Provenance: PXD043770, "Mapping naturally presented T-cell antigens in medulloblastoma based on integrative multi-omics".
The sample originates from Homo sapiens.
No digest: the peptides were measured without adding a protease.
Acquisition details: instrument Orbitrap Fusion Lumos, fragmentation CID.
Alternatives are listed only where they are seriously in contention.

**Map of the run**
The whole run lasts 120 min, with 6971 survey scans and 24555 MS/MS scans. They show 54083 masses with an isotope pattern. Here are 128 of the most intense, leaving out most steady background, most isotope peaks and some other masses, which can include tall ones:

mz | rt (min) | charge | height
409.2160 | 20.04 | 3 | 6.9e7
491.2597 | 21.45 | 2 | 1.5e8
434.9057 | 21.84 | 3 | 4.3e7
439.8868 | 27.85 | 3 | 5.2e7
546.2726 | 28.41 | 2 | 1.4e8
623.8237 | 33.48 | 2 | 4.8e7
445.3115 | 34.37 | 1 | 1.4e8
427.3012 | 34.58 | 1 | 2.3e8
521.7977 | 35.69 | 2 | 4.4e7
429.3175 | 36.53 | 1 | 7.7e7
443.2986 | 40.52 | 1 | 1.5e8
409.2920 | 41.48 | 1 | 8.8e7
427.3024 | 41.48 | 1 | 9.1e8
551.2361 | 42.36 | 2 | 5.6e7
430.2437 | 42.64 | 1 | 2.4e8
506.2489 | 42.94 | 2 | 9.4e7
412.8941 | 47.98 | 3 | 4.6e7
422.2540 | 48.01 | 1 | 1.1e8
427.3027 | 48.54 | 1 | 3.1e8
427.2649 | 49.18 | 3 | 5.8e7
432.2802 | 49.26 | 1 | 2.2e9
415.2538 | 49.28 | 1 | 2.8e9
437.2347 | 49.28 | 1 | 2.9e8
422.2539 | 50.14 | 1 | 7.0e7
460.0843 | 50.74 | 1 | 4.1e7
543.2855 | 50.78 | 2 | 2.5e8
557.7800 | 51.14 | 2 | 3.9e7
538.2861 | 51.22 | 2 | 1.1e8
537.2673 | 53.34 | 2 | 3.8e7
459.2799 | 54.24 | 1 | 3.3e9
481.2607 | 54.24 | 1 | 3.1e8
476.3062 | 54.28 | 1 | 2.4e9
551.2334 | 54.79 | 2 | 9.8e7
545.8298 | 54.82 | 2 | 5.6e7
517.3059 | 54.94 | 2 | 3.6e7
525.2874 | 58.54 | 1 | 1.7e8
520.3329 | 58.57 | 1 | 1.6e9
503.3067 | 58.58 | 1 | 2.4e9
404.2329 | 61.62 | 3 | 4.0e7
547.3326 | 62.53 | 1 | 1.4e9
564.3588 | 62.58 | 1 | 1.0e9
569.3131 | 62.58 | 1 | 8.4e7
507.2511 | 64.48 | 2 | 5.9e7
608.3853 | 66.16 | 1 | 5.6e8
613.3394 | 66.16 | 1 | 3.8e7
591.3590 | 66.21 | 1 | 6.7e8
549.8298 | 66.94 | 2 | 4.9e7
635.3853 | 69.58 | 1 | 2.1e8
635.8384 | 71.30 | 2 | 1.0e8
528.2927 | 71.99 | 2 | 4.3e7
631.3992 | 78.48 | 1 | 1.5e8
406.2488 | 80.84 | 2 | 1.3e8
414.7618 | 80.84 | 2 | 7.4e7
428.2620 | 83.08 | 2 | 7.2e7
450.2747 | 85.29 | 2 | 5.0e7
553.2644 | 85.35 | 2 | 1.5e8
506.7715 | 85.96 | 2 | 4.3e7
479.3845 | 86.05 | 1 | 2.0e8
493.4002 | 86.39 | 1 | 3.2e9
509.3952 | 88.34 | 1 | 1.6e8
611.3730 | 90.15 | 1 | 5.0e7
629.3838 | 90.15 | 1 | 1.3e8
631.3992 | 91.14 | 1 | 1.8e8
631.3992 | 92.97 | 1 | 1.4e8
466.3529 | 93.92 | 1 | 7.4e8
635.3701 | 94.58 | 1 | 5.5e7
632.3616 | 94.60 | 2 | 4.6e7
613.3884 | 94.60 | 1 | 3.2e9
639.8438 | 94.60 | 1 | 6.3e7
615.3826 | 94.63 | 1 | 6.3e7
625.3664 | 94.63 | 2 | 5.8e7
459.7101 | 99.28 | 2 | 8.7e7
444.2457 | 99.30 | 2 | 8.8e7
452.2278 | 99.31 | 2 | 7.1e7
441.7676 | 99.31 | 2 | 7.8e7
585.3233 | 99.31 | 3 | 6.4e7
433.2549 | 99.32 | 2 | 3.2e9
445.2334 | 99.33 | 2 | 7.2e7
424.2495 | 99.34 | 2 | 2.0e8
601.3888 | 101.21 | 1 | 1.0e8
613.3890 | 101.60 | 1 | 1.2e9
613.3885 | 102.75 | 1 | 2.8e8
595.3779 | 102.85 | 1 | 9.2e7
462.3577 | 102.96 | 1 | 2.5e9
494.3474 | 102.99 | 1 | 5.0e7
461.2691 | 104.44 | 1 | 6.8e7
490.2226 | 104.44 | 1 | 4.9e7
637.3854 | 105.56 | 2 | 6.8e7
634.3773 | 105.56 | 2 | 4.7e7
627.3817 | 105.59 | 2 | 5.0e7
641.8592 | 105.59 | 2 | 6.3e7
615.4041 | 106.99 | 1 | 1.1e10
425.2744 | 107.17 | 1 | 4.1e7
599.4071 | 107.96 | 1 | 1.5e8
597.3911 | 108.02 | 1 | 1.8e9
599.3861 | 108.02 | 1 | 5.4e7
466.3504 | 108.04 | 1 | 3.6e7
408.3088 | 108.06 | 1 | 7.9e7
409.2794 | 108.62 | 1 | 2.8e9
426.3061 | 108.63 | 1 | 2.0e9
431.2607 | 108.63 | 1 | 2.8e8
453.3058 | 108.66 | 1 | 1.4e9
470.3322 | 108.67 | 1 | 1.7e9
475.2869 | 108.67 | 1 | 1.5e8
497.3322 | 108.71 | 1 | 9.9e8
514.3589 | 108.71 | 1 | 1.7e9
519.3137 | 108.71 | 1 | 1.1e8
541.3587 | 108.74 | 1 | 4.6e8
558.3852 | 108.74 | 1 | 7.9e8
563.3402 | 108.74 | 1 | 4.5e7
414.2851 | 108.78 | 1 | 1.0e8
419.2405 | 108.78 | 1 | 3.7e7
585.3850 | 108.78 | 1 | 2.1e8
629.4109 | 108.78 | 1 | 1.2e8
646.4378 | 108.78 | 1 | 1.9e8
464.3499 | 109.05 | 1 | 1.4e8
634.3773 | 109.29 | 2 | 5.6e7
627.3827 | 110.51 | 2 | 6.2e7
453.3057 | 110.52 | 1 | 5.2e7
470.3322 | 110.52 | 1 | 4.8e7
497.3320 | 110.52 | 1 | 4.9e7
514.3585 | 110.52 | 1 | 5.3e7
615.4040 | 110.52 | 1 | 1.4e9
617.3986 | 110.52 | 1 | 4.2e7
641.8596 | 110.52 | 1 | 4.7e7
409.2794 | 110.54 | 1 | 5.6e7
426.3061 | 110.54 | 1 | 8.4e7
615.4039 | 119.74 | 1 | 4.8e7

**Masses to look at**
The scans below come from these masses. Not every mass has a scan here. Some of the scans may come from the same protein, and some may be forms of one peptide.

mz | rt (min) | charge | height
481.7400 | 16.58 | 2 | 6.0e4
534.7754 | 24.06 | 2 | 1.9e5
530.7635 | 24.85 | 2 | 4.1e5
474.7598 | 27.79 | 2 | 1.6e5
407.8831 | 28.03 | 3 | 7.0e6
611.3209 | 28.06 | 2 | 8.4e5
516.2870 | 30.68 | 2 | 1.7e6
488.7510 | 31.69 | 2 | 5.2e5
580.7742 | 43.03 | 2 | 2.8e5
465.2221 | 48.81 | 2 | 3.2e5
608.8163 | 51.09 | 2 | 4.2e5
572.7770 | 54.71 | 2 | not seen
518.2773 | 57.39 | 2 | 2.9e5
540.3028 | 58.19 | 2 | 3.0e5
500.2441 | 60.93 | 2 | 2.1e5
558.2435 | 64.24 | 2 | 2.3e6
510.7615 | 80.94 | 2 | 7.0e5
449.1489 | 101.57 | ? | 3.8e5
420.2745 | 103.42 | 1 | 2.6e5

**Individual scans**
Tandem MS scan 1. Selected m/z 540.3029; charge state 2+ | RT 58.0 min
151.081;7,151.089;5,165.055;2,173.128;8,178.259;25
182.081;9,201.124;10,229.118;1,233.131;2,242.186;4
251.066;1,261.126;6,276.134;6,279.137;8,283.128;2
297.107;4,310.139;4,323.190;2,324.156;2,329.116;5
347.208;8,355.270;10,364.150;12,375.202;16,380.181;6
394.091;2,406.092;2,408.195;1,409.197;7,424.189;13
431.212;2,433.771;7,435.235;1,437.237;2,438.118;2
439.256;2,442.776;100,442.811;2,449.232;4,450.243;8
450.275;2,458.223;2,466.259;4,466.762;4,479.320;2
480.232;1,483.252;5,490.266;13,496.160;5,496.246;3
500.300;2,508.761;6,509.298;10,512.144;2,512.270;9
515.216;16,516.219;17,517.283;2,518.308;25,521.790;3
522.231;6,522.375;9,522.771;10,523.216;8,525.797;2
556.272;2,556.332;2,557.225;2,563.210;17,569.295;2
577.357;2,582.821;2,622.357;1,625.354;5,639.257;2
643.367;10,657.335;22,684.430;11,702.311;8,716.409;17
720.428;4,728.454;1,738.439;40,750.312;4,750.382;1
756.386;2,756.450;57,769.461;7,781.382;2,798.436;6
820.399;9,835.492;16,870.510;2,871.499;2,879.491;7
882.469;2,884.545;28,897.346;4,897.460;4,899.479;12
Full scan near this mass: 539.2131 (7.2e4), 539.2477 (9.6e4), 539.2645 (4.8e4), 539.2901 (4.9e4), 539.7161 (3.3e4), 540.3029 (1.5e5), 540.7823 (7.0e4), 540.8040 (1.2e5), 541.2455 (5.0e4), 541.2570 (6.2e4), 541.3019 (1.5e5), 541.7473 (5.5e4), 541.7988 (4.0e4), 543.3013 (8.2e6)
Top candidate: SLLTDIIAAY
Estimated probability: 0.90
Explained peaks:
mz,ion
173.128,a_2
182.081,y_1
201.124,b_2
324.156,y_3
437.237,y_4
512.270,b_5-H2O
625.354,b_6-H2O
643.367,b_6
728.454,a_7
738.439,b_7-H2O
756.450,b_7

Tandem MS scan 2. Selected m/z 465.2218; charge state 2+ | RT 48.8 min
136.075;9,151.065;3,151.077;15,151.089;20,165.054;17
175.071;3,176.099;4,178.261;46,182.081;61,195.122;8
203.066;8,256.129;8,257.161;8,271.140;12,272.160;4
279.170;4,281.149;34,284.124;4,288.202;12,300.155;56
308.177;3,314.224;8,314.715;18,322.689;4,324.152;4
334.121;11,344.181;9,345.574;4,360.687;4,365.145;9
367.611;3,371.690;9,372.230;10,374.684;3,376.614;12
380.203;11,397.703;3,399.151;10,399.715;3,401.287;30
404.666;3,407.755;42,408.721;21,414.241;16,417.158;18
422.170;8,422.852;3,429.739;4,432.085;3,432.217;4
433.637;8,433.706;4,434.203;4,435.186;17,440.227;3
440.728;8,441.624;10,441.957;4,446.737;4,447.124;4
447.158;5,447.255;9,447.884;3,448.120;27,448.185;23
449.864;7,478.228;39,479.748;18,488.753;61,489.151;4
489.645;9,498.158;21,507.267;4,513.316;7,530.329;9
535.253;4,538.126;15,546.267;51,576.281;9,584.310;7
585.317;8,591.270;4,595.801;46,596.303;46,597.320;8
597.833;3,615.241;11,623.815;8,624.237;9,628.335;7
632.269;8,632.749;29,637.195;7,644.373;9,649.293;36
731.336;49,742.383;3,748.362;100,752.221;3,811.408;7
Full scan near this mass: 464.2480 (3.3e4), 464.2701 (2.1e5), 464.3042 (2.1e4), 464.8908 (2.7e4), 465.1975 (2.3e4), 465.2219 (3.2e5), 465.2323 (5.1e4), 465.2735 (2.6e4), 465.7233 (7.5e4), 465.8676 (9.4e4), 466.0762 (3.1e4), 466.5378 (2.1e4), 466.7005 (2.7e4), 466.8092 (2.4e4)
Top candidate: YSNLGNVY
Estimated probability: 0.85
Explained peaks:
mz,ion
136.075,imm. Y
182.081,y_1
271.140,int. GNV
281.149,y_2
365.145,b_3
434.203,y_4-H2O
435.186,y_4-NH3
478.228,b_4
535.253,b_5
632.269,b_6-NH3
649.293,b_6
731.336,b_7-NH3
748.362,b_7

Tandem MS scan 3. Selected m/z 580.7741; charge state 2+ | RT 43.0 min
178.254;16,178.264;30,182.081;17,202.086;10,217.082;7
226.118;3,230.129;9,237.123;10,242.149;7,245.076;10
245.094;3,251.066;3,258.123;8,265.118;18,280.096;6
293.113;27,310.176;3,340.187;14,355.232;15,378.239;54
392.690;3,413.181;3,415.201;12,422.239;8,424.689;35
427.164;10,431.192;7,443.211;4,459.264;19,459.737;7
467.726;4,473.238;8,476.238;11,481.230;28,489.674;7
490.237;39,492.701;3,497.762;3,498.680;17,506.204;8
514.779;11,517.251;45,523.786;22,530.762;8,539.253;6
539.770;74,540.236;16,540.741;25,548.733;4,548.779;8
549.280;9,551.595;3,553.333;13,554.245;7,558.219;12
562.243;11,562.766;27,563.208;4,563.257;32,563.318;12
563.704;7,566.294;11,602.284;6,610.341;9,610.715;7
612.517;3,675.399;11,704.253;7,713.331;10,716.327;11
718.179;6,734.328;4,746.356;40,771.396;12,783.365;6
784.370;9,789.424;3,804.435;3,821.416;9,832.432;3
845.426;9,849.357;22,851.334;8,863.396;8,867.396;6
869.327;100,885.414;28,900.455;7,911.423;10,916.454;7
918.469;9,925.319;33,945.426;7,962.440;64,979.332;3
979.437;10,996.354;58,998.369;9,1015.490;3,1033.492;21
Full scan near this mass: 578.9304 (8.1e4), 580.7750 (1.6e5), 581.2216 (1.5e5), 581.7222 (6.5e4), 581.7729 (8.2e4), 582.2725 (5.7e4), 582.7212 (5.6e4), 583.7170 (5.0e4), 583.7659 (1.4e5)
Top candidate: QFTAM(ox)RDLY
Estimated probability: 0.99
Explained peaks:
mz,ion
182.081,y_1
258.123,b_2-H2O
392.690,y_6++
424.689,b_7-H2O++
431.192,b_4-NH3
443.211,y_7++
481.230,b_8-H2O++
490.237,b_8++
548.779,precursor-CH4SO++
549.280,precursor-CH4SO++ isotope
566.294,y_4
713.331,y_5
734.328,b_6-NH3
784.370,y_6
821.416,y_7-CH4SO
849.357,b_7-NH3
885.414,y_7
962.440,b_8-NH3

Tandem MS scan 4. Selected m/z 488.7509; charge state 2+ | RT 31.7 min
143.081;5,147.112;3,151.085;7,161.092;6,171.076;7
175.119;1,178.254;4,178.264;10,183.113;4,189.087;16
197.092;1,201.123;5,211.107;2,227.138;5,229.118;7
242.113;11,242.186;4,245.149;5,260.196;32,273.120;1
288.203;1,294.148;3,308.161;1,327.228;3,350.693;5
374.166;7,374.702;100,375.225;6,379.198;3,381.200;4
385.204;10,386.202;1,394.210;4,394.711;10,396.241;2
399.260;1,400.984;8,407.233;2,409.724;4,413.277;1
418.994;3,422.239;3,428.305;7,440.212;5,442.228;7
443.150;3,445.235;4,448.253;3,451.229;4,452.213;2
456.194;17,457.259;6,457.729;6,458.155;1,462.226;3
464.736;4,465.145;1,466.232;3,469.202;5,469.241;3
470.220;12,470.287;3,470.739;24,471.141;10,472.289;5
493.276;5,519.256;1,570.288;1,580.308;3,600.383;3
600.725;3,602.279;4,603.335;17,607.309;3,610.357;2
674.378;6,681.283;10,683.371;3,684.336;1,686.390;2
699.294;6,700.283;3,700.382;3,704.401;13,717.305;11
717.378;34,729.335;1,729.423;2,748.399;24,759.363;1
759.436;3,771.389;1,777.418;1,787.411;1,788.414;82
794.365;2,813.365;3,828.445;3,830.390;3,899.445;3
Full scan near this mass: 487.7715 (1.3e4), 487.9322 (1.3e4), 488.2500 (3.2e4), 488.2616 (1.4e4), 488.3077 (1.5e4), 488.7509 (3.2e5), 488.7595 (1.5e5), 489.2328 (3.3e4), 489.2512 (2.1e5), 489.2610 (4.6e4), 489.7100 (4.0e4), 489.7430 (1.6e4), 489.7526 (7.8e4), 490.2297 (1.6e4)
Top candidate: STANIDDLK
Estimated probability: 0.99
Explained peaks:
mz,ion
147.112,y_1
161.092,a_2
171.076,b_2-H2O
189.087,b_2
242.113,b_3-H2O
242.186,y_2-H2O
260.196,y_2
374.166,b_4
375.225,y_3
394.711,y_7++
445.235,y_8++
469.241,b_5-H2O
470.220,b_5-NH3
602.279,b_6
603.335,y_5
699.294,b_7-H2O
700.283,b_7-NH3
717.305,b_7
717.378,y_6
771.389,y_7-NH3
788.414,y_7
813.365,b_8-NH3
830.390,b_8

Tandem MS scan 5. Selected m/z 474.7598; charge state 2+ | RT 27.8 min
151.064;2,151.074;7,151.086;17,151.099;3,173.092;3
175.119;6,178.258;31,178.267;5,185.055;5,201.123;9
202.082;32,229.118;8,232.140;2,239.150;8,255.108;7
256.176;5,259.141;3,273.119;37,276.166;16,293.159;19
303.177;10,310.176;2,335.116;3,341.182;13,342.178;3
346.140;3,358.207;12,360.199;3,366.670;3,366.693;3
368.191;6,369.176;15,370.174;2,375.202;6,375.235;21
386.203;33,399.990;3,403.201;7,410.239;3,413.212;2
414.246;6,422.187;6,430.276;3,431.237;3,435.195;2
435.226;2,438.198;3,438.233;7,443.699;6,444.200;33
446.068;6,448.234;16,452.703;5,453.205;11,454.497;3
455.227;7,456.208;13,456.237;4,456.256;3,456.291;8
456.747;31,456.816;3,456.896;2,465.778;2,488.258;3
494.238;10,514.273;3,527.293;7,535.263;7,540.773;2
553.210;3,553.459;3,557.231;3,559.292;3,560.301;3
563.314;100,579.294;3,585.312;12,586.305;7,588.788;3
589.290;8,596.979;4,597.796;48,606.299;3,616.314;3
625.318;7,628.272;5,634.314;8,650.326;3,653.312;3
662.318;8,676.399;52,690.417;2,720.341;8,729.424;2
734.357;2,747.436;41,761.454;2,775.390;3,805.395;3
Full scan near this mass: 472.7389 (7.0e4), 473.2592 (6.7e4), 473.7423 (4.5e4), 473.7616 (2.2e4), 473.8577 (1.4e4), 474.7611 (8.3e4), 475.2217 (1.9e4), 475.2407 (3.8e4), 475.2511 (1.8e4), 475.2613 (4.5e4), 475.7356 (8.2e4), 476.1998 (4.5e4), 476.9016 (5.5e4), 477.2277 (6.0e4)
Top candidate: SNALSTVTR
Estimated probability: 0.99
Explained peaks:
mz,ion
175.119,y_1
185.055,b_2-NH3
201.123,int. LS
202.082,b_2
255.108,b_3-H2O
259.141,y_2-NH3
273.119,b_3
276.166,y_2
358.207,y_3-NH3
368.191,b_4-H2O
369.176,b_4-NH3
375.235,y_3
386.203,b_4
455.227,b_5-H2O
456.208,b_5-NH3
563.314,y_5
676.399,y_6
729.424,y_7-H2O
747.436,y_7

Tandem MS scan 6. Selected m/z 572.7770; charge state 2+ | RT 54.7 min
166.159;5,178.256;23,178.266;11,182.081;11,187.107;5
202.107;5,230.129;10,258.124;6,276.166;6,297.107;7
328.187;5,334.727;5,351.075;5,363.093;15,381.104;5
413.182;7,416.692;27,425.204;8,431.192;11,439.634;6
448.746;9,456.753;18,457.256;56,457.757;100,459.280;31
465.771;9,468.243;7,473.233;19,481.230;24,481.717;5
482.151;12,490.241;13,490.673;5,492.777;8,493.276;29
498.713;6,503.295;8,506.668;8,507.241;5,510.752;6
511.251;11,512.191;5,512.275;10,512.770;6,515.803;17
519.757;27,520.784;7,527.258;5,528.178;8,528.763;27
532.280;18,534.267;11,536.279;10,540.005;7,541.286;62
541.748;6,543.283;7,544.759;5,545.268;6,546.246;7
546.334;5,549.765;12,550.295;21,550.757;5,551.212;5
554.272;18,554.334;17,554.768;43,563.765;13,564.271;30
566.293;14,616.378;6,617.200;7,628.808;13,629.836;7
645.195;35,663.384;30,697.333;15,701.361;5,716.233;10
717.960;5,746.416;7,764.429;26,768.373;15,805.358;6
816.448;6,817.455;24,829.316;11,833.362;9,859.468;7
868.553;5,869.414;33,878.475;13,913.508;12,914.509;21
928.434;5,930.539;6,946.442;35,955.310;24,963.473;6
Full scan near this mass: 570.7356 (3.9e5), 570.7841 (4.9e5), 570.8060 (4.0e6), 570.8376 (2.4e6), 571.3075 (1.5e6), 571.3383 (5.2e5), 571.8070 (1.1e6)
Compared with scan 3, this peptide measures about 15.99 Da lighter. Recurring here: scan 3's y_1 and y_4. Shifted by that mass: that scan's y_5 to 697.333, y_6 to 768.373, y_7 to 869.414.
Top candidate: QFTAMRDLY
Estimated probability: 0.99
Explained peaks:
mz,ion
182.081,y_1
258.124,b_2-H2O
416.692,b_7-H2O++
431.192,b_4-NH3
473.233,b_8-H2O++
563.765,precursor-H2O++
566.293,y_4
697.333,y_5
768.373,y_6
833.362,b_7-NH3
869.414,y_7
946.442,b_8-NH3
963.473,b_8

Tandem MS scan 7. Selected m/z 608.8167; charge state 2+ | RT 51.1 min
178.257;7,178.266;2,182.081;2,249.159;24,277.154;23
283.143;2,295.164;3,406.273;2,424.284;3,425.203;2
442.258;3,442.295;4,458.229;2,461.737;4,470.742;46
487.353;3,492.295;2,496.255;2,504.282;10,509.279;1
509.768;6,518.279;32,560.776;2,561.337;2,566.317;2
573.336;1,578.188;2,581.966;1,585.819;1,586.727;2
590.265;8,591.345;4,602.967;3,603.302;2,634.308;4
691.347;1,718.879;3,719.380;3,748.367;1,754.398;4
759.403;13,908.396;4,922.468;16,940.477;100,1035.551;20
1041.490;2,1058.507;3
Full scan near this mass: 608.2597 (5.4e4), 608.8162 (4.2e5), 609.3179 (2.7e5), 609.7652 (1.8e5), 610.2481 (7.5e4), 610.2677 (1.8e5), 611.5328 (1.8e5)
Top candidate: YLPKEQYLY
Estimated probability: 0.99
Explained peaks:
mz,ion
182.081,y_1
249.159,a_2
277.154,b_2
295.164,y_2
458.229,y_3
461.737,b_7++
470.742,y_7++
509.768,b_8-NH3++
518.279,b_8++
759.403,b_6
922.468,b_7
940.477,y_7
1035.551,b_8

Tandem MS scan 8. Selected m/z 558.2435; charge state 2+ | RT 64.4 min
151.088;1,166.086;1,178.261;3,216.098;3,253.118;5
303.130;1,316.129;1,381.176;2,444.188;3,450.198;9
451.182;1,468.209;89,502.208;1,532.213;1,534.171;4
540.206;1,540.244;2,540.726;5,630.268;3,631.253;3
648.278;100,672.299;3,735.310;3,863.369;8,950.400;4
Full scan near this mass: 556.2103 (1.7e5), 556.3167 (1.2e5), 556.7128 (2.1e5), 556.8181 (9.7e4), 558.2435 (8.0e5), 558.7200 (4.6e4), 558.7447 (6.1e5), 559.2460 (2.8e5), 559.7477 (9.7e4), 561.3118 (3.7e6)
Top candidate: WEQGFSQSF
Estimated probability: 0.99
Explained peaks:
mz,ion
166.086,y_1
216.098,int. SQ
253.118,y_2
303.130,int. SQS
316.129,b_2
381.176,y_3
444.188,b_3
450.198,y_4-H2O
451.182,y_4-NH3
468.209,y_4
630.268,b_5-H2O
631.253,b_5-NH3
648.278,b_5
672.299,y_6
735.310,b_6
863.369,b_7
950.400,b_8

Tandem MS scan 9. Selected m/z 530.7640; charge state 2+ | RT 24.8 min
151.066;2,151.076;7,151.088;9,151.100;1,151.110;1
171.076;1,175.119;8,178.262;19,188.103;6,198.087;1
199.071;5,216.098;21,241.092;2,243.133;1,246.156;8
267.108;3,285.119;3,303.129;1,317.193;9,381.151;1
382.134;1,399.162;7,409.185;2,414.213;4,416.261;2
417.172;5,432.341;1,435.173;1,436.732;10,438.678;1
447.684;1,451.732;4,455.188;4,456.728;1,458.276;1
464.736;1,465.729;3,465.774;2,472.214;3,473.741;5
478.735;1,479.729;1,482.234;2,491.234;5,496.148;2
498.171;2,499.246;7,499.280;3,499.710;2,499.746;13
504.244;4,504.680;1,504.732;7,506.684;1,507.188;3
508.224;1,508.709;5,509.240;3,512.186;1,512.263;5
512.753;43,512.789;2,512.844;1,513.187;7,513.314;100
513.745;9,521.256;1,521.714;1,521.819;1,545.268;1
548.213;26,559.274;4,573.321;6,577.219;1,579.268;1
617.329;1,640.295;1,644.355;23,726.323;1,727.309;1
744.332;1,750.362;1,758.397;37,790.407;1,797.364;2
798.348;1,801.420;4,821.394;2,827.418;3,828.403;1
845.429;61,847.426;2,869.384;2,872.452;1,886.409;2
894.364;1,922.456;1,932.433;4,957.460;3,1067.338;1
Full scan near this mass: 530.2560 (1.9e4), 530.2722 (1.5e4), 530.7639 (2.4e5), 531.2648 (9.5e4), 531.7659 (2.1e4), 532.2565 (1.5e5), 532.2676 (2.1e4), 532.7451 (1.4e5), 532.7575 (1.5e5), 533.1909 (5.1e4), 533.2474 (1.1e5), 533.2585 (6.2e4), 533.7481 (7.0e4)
Top candidate: NTSNMPVAAR
Estimated probability: 0.99
Explained peaks:
mz,ion
175.119,y_1
188.103,a_2
198.087,b_2-H2O
199.071,b_2-NH3
216.098,b_2
246.156,y_2
285.119,b_3-H2O
303.129,b_3
317.193,y_3
399.162,b_4-H2O
414.213,y_8-H2O++
416.261,y_4
417.172,b_4
464.736,y_9-H2O++
473.741,y_9++
513.314,y_5
548.213,b_5
644.355,y_6
726.323,b_7-H2O
727.309,b_7-NH3
744.332,b_7
758.397,y_7
797.364,b_8-H2O
798.348,b_8-NH3
827.418,y_8-H2O
828.403,y_8-NH3
845.429,y_8
869.384,b_9-NH3
886.409,b_9

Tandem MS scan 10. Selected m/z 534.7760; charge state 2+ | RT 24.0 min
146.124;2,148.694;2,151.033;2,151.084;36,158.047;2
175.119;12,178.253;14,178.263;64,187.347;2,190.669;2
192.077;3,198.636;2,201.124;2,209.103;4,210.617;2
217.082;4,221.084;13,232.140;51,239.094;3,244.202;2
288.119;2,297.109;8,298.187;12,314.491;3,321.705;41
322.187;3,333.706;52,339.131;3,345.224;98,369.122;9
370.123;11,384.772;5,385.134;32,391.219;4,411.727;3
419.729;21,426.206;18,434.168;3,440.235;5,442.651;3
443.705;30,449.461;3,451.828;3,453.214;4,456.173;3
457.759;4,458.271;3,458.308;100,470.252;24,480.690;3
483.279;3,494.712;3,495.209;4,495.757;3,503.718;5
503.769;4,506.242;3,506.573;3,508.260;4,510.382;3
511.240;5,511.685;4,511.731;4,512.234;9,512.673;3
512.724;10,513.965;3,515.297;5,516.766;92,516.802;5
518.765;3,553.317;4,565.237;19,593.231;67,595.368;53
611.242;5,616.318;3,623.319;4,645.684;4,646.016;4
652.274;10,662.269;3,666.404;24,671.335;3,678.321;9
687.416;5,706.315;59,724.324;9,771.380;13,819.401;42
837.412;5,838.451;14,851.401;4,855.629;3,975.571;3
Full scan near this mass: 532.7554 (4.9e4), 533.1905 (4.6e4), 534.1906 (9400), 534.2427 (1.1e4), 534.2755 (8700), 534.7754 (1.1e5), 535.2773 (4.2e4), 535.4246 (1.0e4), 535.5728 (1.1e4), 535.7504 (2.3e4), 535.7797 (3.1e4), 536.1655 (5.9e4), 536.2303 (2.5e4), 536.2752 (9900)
Top candidate: ETGDAHIIGR
Estimated probability: 0.99
Explained peaks:
mz,ion
175.119,y_1
209.103,int. AH
232.140,y_2
288.119,b_3
298.187,y_5++
322.187,int. AHI
333.706,y_6++
345.224,y_3
385.134,b_4-H2O
391.219,y_7++
419.729,y_8++
456.173,b_5-H2O
458.308,y_4
470.252,y_9++
593.231,b_6-H2O
595.368,y_5
611.242,b_6
666.404,y_6
706.315,b_7-H2O
724.324,b_7
819.401,b_8-H2O
837.412,b_8
838.451,y_8
Probably co-isolated: SEAKAFHDY (2+, m/z 534.24): b_2 217.082, y_2 297.109, y_3 434.168, y_5 652.274, b_7 771.380, y_7 851.401

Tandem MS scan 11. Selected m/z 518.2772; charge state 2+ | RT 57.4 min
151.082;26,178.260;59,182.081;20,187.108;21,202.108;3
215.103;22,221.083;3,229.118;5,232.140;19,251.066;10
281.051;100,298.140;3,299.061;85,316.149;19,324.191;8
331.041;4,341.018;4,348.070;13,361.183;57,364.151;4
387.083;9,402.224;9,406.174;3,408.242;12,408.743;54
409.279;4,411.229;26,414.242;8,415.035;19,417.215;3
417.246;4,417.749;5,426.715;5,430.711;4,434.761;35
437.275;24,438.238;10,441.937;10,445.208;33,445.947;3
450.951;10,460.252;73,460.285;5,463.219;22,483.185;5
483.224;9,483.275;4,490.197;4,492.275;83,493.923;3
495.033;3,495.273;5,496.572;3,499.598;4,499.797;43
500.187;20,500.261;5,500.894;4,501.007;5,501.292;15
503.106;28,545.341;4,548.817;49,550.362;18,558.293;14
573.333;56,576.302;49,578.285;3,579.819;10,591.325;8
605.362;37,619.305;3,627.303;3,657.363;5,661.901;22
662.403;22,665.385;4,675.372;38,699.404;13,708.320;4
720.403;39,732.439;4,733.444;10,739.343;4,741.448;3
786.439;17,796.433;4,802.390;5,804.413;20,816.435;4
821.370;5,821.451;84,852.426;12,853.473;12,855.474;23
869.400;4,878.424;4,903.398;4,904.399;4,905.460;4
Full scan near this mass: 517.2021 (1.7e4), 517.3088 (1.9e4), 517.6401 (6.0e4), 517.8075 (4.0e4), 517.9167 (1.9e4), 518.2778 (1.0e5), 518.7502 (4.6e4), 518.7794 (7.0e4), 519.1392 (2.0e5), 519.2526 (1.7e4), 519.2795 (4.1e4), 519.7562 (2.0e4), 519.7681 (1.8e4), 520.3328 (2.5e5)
Top candidate: DVTFLVEGR
Estimated probability: 0.99
Explained peaks:
mz,ion
187.108,a_2
215.103,b_2
232.140,y_2
298.140,b_3-H2O
316.149,b_3
361.183,y_3
402.224,y_7-H2O++
411.229,y_7++
445.208,b_4-H2O
460.252,y_4
463.219,b_4
558.293,b_5-H2O
573.333,y_5
576.302,b_5
657.363,b_6-H2O
675.372,b_6
720.403,y_6
804.413,b_7
821.451,y_7

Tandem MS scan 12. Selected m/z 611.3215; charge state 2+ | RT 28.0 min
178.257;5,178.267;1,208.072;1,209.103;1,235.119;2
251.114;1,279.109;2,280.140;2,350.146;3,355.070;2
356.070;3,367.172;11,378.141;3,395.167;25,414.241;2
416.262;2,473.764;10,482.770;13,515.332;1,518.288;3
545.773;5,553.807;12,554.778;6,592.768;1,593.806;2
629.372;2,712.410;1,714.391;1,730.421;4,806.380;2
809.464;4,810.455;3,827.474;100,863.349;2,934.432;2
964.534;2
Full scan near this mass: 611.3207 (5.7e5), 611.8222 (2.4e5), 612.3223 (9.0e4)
Top candidate: DAAHPTNVQRL
Estimated probability: 0.99
Explained peaks:
mz,ion
209.103,int. AH
235.119,int. HP
280.140,int. AAH
367.172,a_4
395.167,b_4
414.241,y_7++
416.262,y_3
473.764,y_8-H2O++
482.770,y_8++
515.332,y_4
518.288,y_9++
545.773,b_10++
553.807,y_10++
629.372,y_5
712.410,y_6-H2O
730.421,y_6
806.380,b_8
809.464,y_7-H2O
810.455,y_7-NH3
827.474,y_7
934.432,b_9
964.534,y_8

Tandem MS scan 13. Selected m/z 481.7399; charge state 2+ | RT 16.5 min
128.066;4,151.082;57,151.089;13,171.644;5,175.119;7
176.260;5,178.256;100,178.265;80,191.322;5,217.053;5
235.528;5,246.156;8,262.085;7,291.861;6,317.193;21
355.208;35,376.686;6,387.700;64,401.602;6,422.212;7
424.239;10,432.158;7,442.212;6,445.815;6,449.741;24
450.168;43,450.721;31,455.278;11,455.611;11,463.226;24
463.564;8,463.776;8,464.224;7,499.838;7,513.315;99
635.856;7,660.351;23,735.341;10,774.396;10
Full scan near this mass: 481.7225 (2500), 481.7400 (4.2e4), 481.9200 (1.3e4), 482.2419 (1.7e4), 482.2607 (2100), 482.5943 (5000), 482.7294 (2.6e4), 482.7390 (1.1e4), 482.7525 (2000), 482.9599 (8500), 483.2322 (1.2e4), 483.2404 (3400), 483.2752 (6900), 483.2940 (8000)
Compared with scan 9, the neutral mass is about 98.05 Da lighter. Shared peaks include scan 9's y_1, y_2, y_3 and y_5. Moved by the same mass: scan 9's b_5 to 450.168 (b_4 here), y_7 to 660.351 (y_6 here).
Top candidate: TSNM(ox)PVAAR
Estimated probability: 0.99
Explained peaks:
mz,ion
175.119,y_1
246.156,y_2
317.193,y_3
387.700,y_7++
422.212,y_8-H2O++
432.158,b_4-H2O
449.741,precursor-CH4SO++
450.168,b_4
513.315,y_5
660.351,y_6
774.396,y_7

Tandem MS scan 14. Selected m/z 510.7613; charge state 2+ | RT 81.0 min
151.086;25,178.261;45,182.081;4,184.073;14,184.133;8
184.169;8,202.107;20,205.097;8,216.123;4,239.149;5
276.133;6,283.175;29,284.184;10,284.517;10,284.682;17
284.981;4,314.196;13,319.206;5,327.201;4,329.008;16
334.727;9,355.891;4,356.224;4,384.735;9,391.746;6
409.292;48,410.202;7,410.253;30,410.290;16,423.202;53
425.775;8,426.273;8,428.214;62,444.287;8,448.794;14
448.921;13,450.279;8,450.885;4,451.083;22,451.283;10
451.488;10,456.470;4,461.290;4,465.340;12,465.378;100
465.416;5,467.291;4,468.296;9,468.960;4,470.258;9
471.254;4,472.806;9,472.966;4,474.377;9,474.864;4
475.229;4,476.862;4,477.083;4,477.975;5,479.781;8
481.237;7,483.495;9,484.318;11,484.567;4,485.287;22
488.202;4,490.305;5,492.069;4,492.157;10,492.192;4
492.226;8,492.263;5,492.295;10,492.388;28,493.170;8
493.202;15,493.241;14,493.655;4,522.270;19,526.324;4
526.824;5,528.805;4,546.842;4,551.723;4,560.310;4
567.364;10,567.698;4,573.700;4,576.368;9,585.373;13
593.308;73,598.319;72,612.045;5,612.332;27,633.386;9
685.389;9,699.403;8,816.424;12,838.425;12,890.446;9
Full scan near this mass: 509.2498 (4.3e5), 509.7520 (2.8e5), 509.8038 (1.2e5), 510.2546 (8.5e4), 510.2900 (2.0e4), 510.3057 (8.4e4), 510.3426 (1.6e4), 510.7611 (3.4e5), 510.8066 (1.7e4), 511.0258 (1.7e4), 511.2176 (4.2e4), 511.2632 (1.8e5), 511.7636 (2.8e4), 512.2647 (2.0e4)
Top candidate: AEAGVAVFAW
Estimated probability: 0.99
Explained peaks:
mz,ion
205.097,y_1
276.133,y_2
327.201,int. GVAV
410.202,b_5-H2O
423.202,y_3
428.214,b_5
481.237,b_6-H2O
522.270,y_4
593.308,y_5
598.319,b_7
816.424,b_9

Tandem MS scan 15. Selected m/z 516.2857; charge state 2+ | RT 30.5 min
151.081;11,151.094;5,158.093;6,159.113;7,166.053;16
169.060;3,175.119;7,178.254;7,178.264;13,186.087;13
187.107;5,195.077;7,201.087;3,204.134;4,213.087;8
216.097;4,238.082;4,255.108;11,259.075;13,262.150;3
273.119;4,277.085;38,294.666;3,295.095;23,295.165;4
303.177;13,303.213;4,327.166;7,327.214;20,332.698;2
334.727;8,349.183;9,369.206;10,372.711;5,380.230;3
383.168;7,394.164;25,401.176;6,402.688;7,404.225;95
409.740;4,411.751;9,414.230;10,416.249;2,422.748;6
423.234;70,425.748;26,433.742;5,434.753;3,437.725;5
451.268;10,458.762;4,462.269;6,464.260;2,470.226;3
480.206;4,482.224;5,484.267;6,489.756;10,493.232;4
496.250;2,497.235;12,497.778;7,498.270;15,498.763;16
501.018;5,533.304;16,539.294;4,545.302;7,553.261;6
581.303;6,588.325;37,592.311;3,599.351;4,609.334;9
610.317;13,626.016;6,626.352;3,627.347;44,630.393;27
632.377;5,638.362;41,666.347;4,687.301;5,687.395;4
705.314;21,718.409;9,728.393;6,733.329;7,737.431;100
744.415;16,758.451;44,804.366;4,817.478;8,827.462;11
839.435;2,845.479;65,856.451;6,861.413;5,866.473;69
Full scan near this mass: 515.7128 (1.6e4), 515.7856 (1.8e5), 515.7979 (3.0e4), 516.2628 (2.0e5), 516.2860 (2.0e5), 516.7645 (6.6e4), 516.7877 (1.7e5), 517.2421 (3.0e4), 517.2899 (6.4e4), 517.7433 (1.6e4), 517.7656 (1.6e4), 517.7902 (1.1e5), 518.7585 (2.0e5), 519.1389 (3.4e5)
Top candidate: SVTGVHRLY
Estimated probability: 0.99
Explained peaks:
mz,ion
159.113,a_2
187.107,b_2
294.666,y_4++
295.165,y_2
327.166,b_4-H2O
369.206,b_7++
372.711,y_6++
414.230,y_7-H2O++
423.234,y_7++
425.748,b_8++
451.268,y_3
464.260,y_8-NH3++
581.303,b_6
588.325,y_4
687.395,y_5
744.415,y_6
Probably co-isolated: NASQLITQR (2+, m/z 515.79): y_1 175.119, b_2 186.087, b_3 273.119, y_2 303.177, b_4 401.176, y_3 404.225, b_6 627.347, y_5 630.393, b_7 728.393, y_6 758.451, y_7 845.479, b_8 856.451

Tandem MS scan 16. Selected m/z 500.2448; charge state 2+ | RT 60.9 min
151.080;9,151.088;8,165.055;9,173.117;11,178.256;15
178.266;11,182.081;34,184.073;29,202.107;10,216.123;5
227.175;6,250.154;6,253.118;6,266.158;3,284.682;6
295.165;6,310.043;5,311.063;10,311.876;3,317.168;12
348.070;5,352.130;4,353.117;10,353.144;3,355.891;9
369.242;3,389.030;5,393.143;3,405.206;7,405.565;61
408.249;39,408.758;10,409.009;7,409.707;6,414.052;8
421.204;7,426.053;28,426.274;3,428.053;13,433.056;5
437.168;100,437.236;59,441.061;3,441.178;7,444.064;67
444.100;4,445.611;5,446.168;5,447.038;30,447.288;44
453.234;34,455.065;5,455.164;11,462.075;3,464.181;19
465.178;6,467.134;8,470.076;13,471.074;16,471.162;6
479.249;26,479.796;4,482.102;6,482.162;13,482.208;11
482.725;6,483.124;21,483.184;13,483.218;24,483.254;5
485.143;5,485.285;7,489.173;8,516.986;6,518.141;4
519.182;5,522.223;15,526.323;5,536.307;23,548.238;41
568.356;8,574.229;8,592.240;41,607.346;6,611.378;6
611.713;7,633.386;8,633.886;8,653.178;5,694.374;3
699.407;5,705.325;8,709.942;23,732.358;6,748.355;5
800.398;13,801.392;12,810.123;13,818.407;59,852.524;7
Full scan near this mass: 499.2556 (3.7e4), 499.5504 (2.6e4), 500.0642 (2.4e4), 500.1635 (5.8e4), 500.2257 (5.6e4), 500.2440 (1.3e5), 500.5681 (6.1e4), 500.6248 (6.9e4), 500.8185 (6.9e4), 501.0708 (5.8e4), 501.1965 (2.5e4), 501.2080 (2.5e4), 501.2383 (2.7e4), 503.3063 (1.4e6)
Top candidate: SSMSAQLLY
Estimated probability: 0.99
Explained peaks:
mz,ion
182.081,y_1
295.165,y_2
393.143,b_4
408.249,y_3
446.168,b_5-H2O
464.181,b_5
536.307,y_4
574.229,b_6-H2O
592.240,b_6
607.346,y_5
694.374,y_6
705.325,b_7
800.398,b_8-H2O
818.407,b_8

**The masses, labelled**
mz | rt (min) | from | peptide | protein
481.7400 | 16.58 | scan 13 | TSNM(ox)PVAAR | ATP6V1A
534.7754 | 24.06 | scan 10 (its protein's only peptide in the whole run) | ETGDAHIIGR | MAF1 (rests on one peptide)
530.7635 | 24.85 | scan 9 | NTSNMPVAAR | ATP6V1A
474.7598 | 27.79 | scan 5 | SNALSTVTR | MTCH1
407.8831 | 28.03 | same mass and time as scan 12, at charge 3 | DAAHPTNVQRL | CTNNB1
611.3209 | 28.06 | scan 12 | DAAHPTNVQRL | CTNNB1
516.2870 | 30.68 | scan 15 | SVTGVHRLY | AHCYL1 (or a close relative)
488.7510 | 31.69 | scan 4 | STANIDDLK | CKAP5
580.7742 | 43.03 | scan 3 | QFTAM(ox)RDLY | RAP1A (or a close relative)
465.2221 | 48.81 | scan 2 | YSNLGNVY | OGT
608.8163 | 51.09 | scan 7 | YLPKEQYLY | AFG3L2
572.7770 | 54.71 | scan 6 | QFTAMRDLY | RAP1A (or a close relative)
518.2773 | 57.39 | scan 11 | DVTFLVEGR | ABTB3
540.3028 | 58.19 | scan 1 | SLLTDIIAAY | AFG3L2
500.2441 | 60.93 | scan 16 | SSMSAQLLY | ANKFY1
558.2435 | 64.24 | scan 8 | WEQGFSQSF | CTNNB1
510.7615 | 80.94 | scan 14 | AEAGVAVFAW | AHCYL1
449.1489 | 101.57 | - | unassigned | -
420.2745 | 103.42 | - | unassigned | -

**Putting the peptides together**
- Scans 1 and 7: 2 peptides of Mitochondrial inner membrane m-AAA protease component AFG3L2 (AFG3L2, Q9Y4W6). These scans cover residues 53-62 and 608-616 of its 797 residues.
- Scans 8 and 12: 2 peptides of Catenin beta-1 (CTNNB1, P35222). These scans cover residues 66-74 and 115-125 of its 781 residues.
- Scans 9 and 13: 2 peptides of V-type proton ATPase catalytic subunit A (ATP6V1A, P38606). These scans cover residues 314-323 of its 617 residues.
- Scans 14 and 15: 2 peptides of S-adenosylhomocysteine hydrolase-like protein 1 (AHCYL1, O43865). These scans cover residues 191-200 and 255-263 of its 530 residues. 1 of the peptides could also come from a close relative.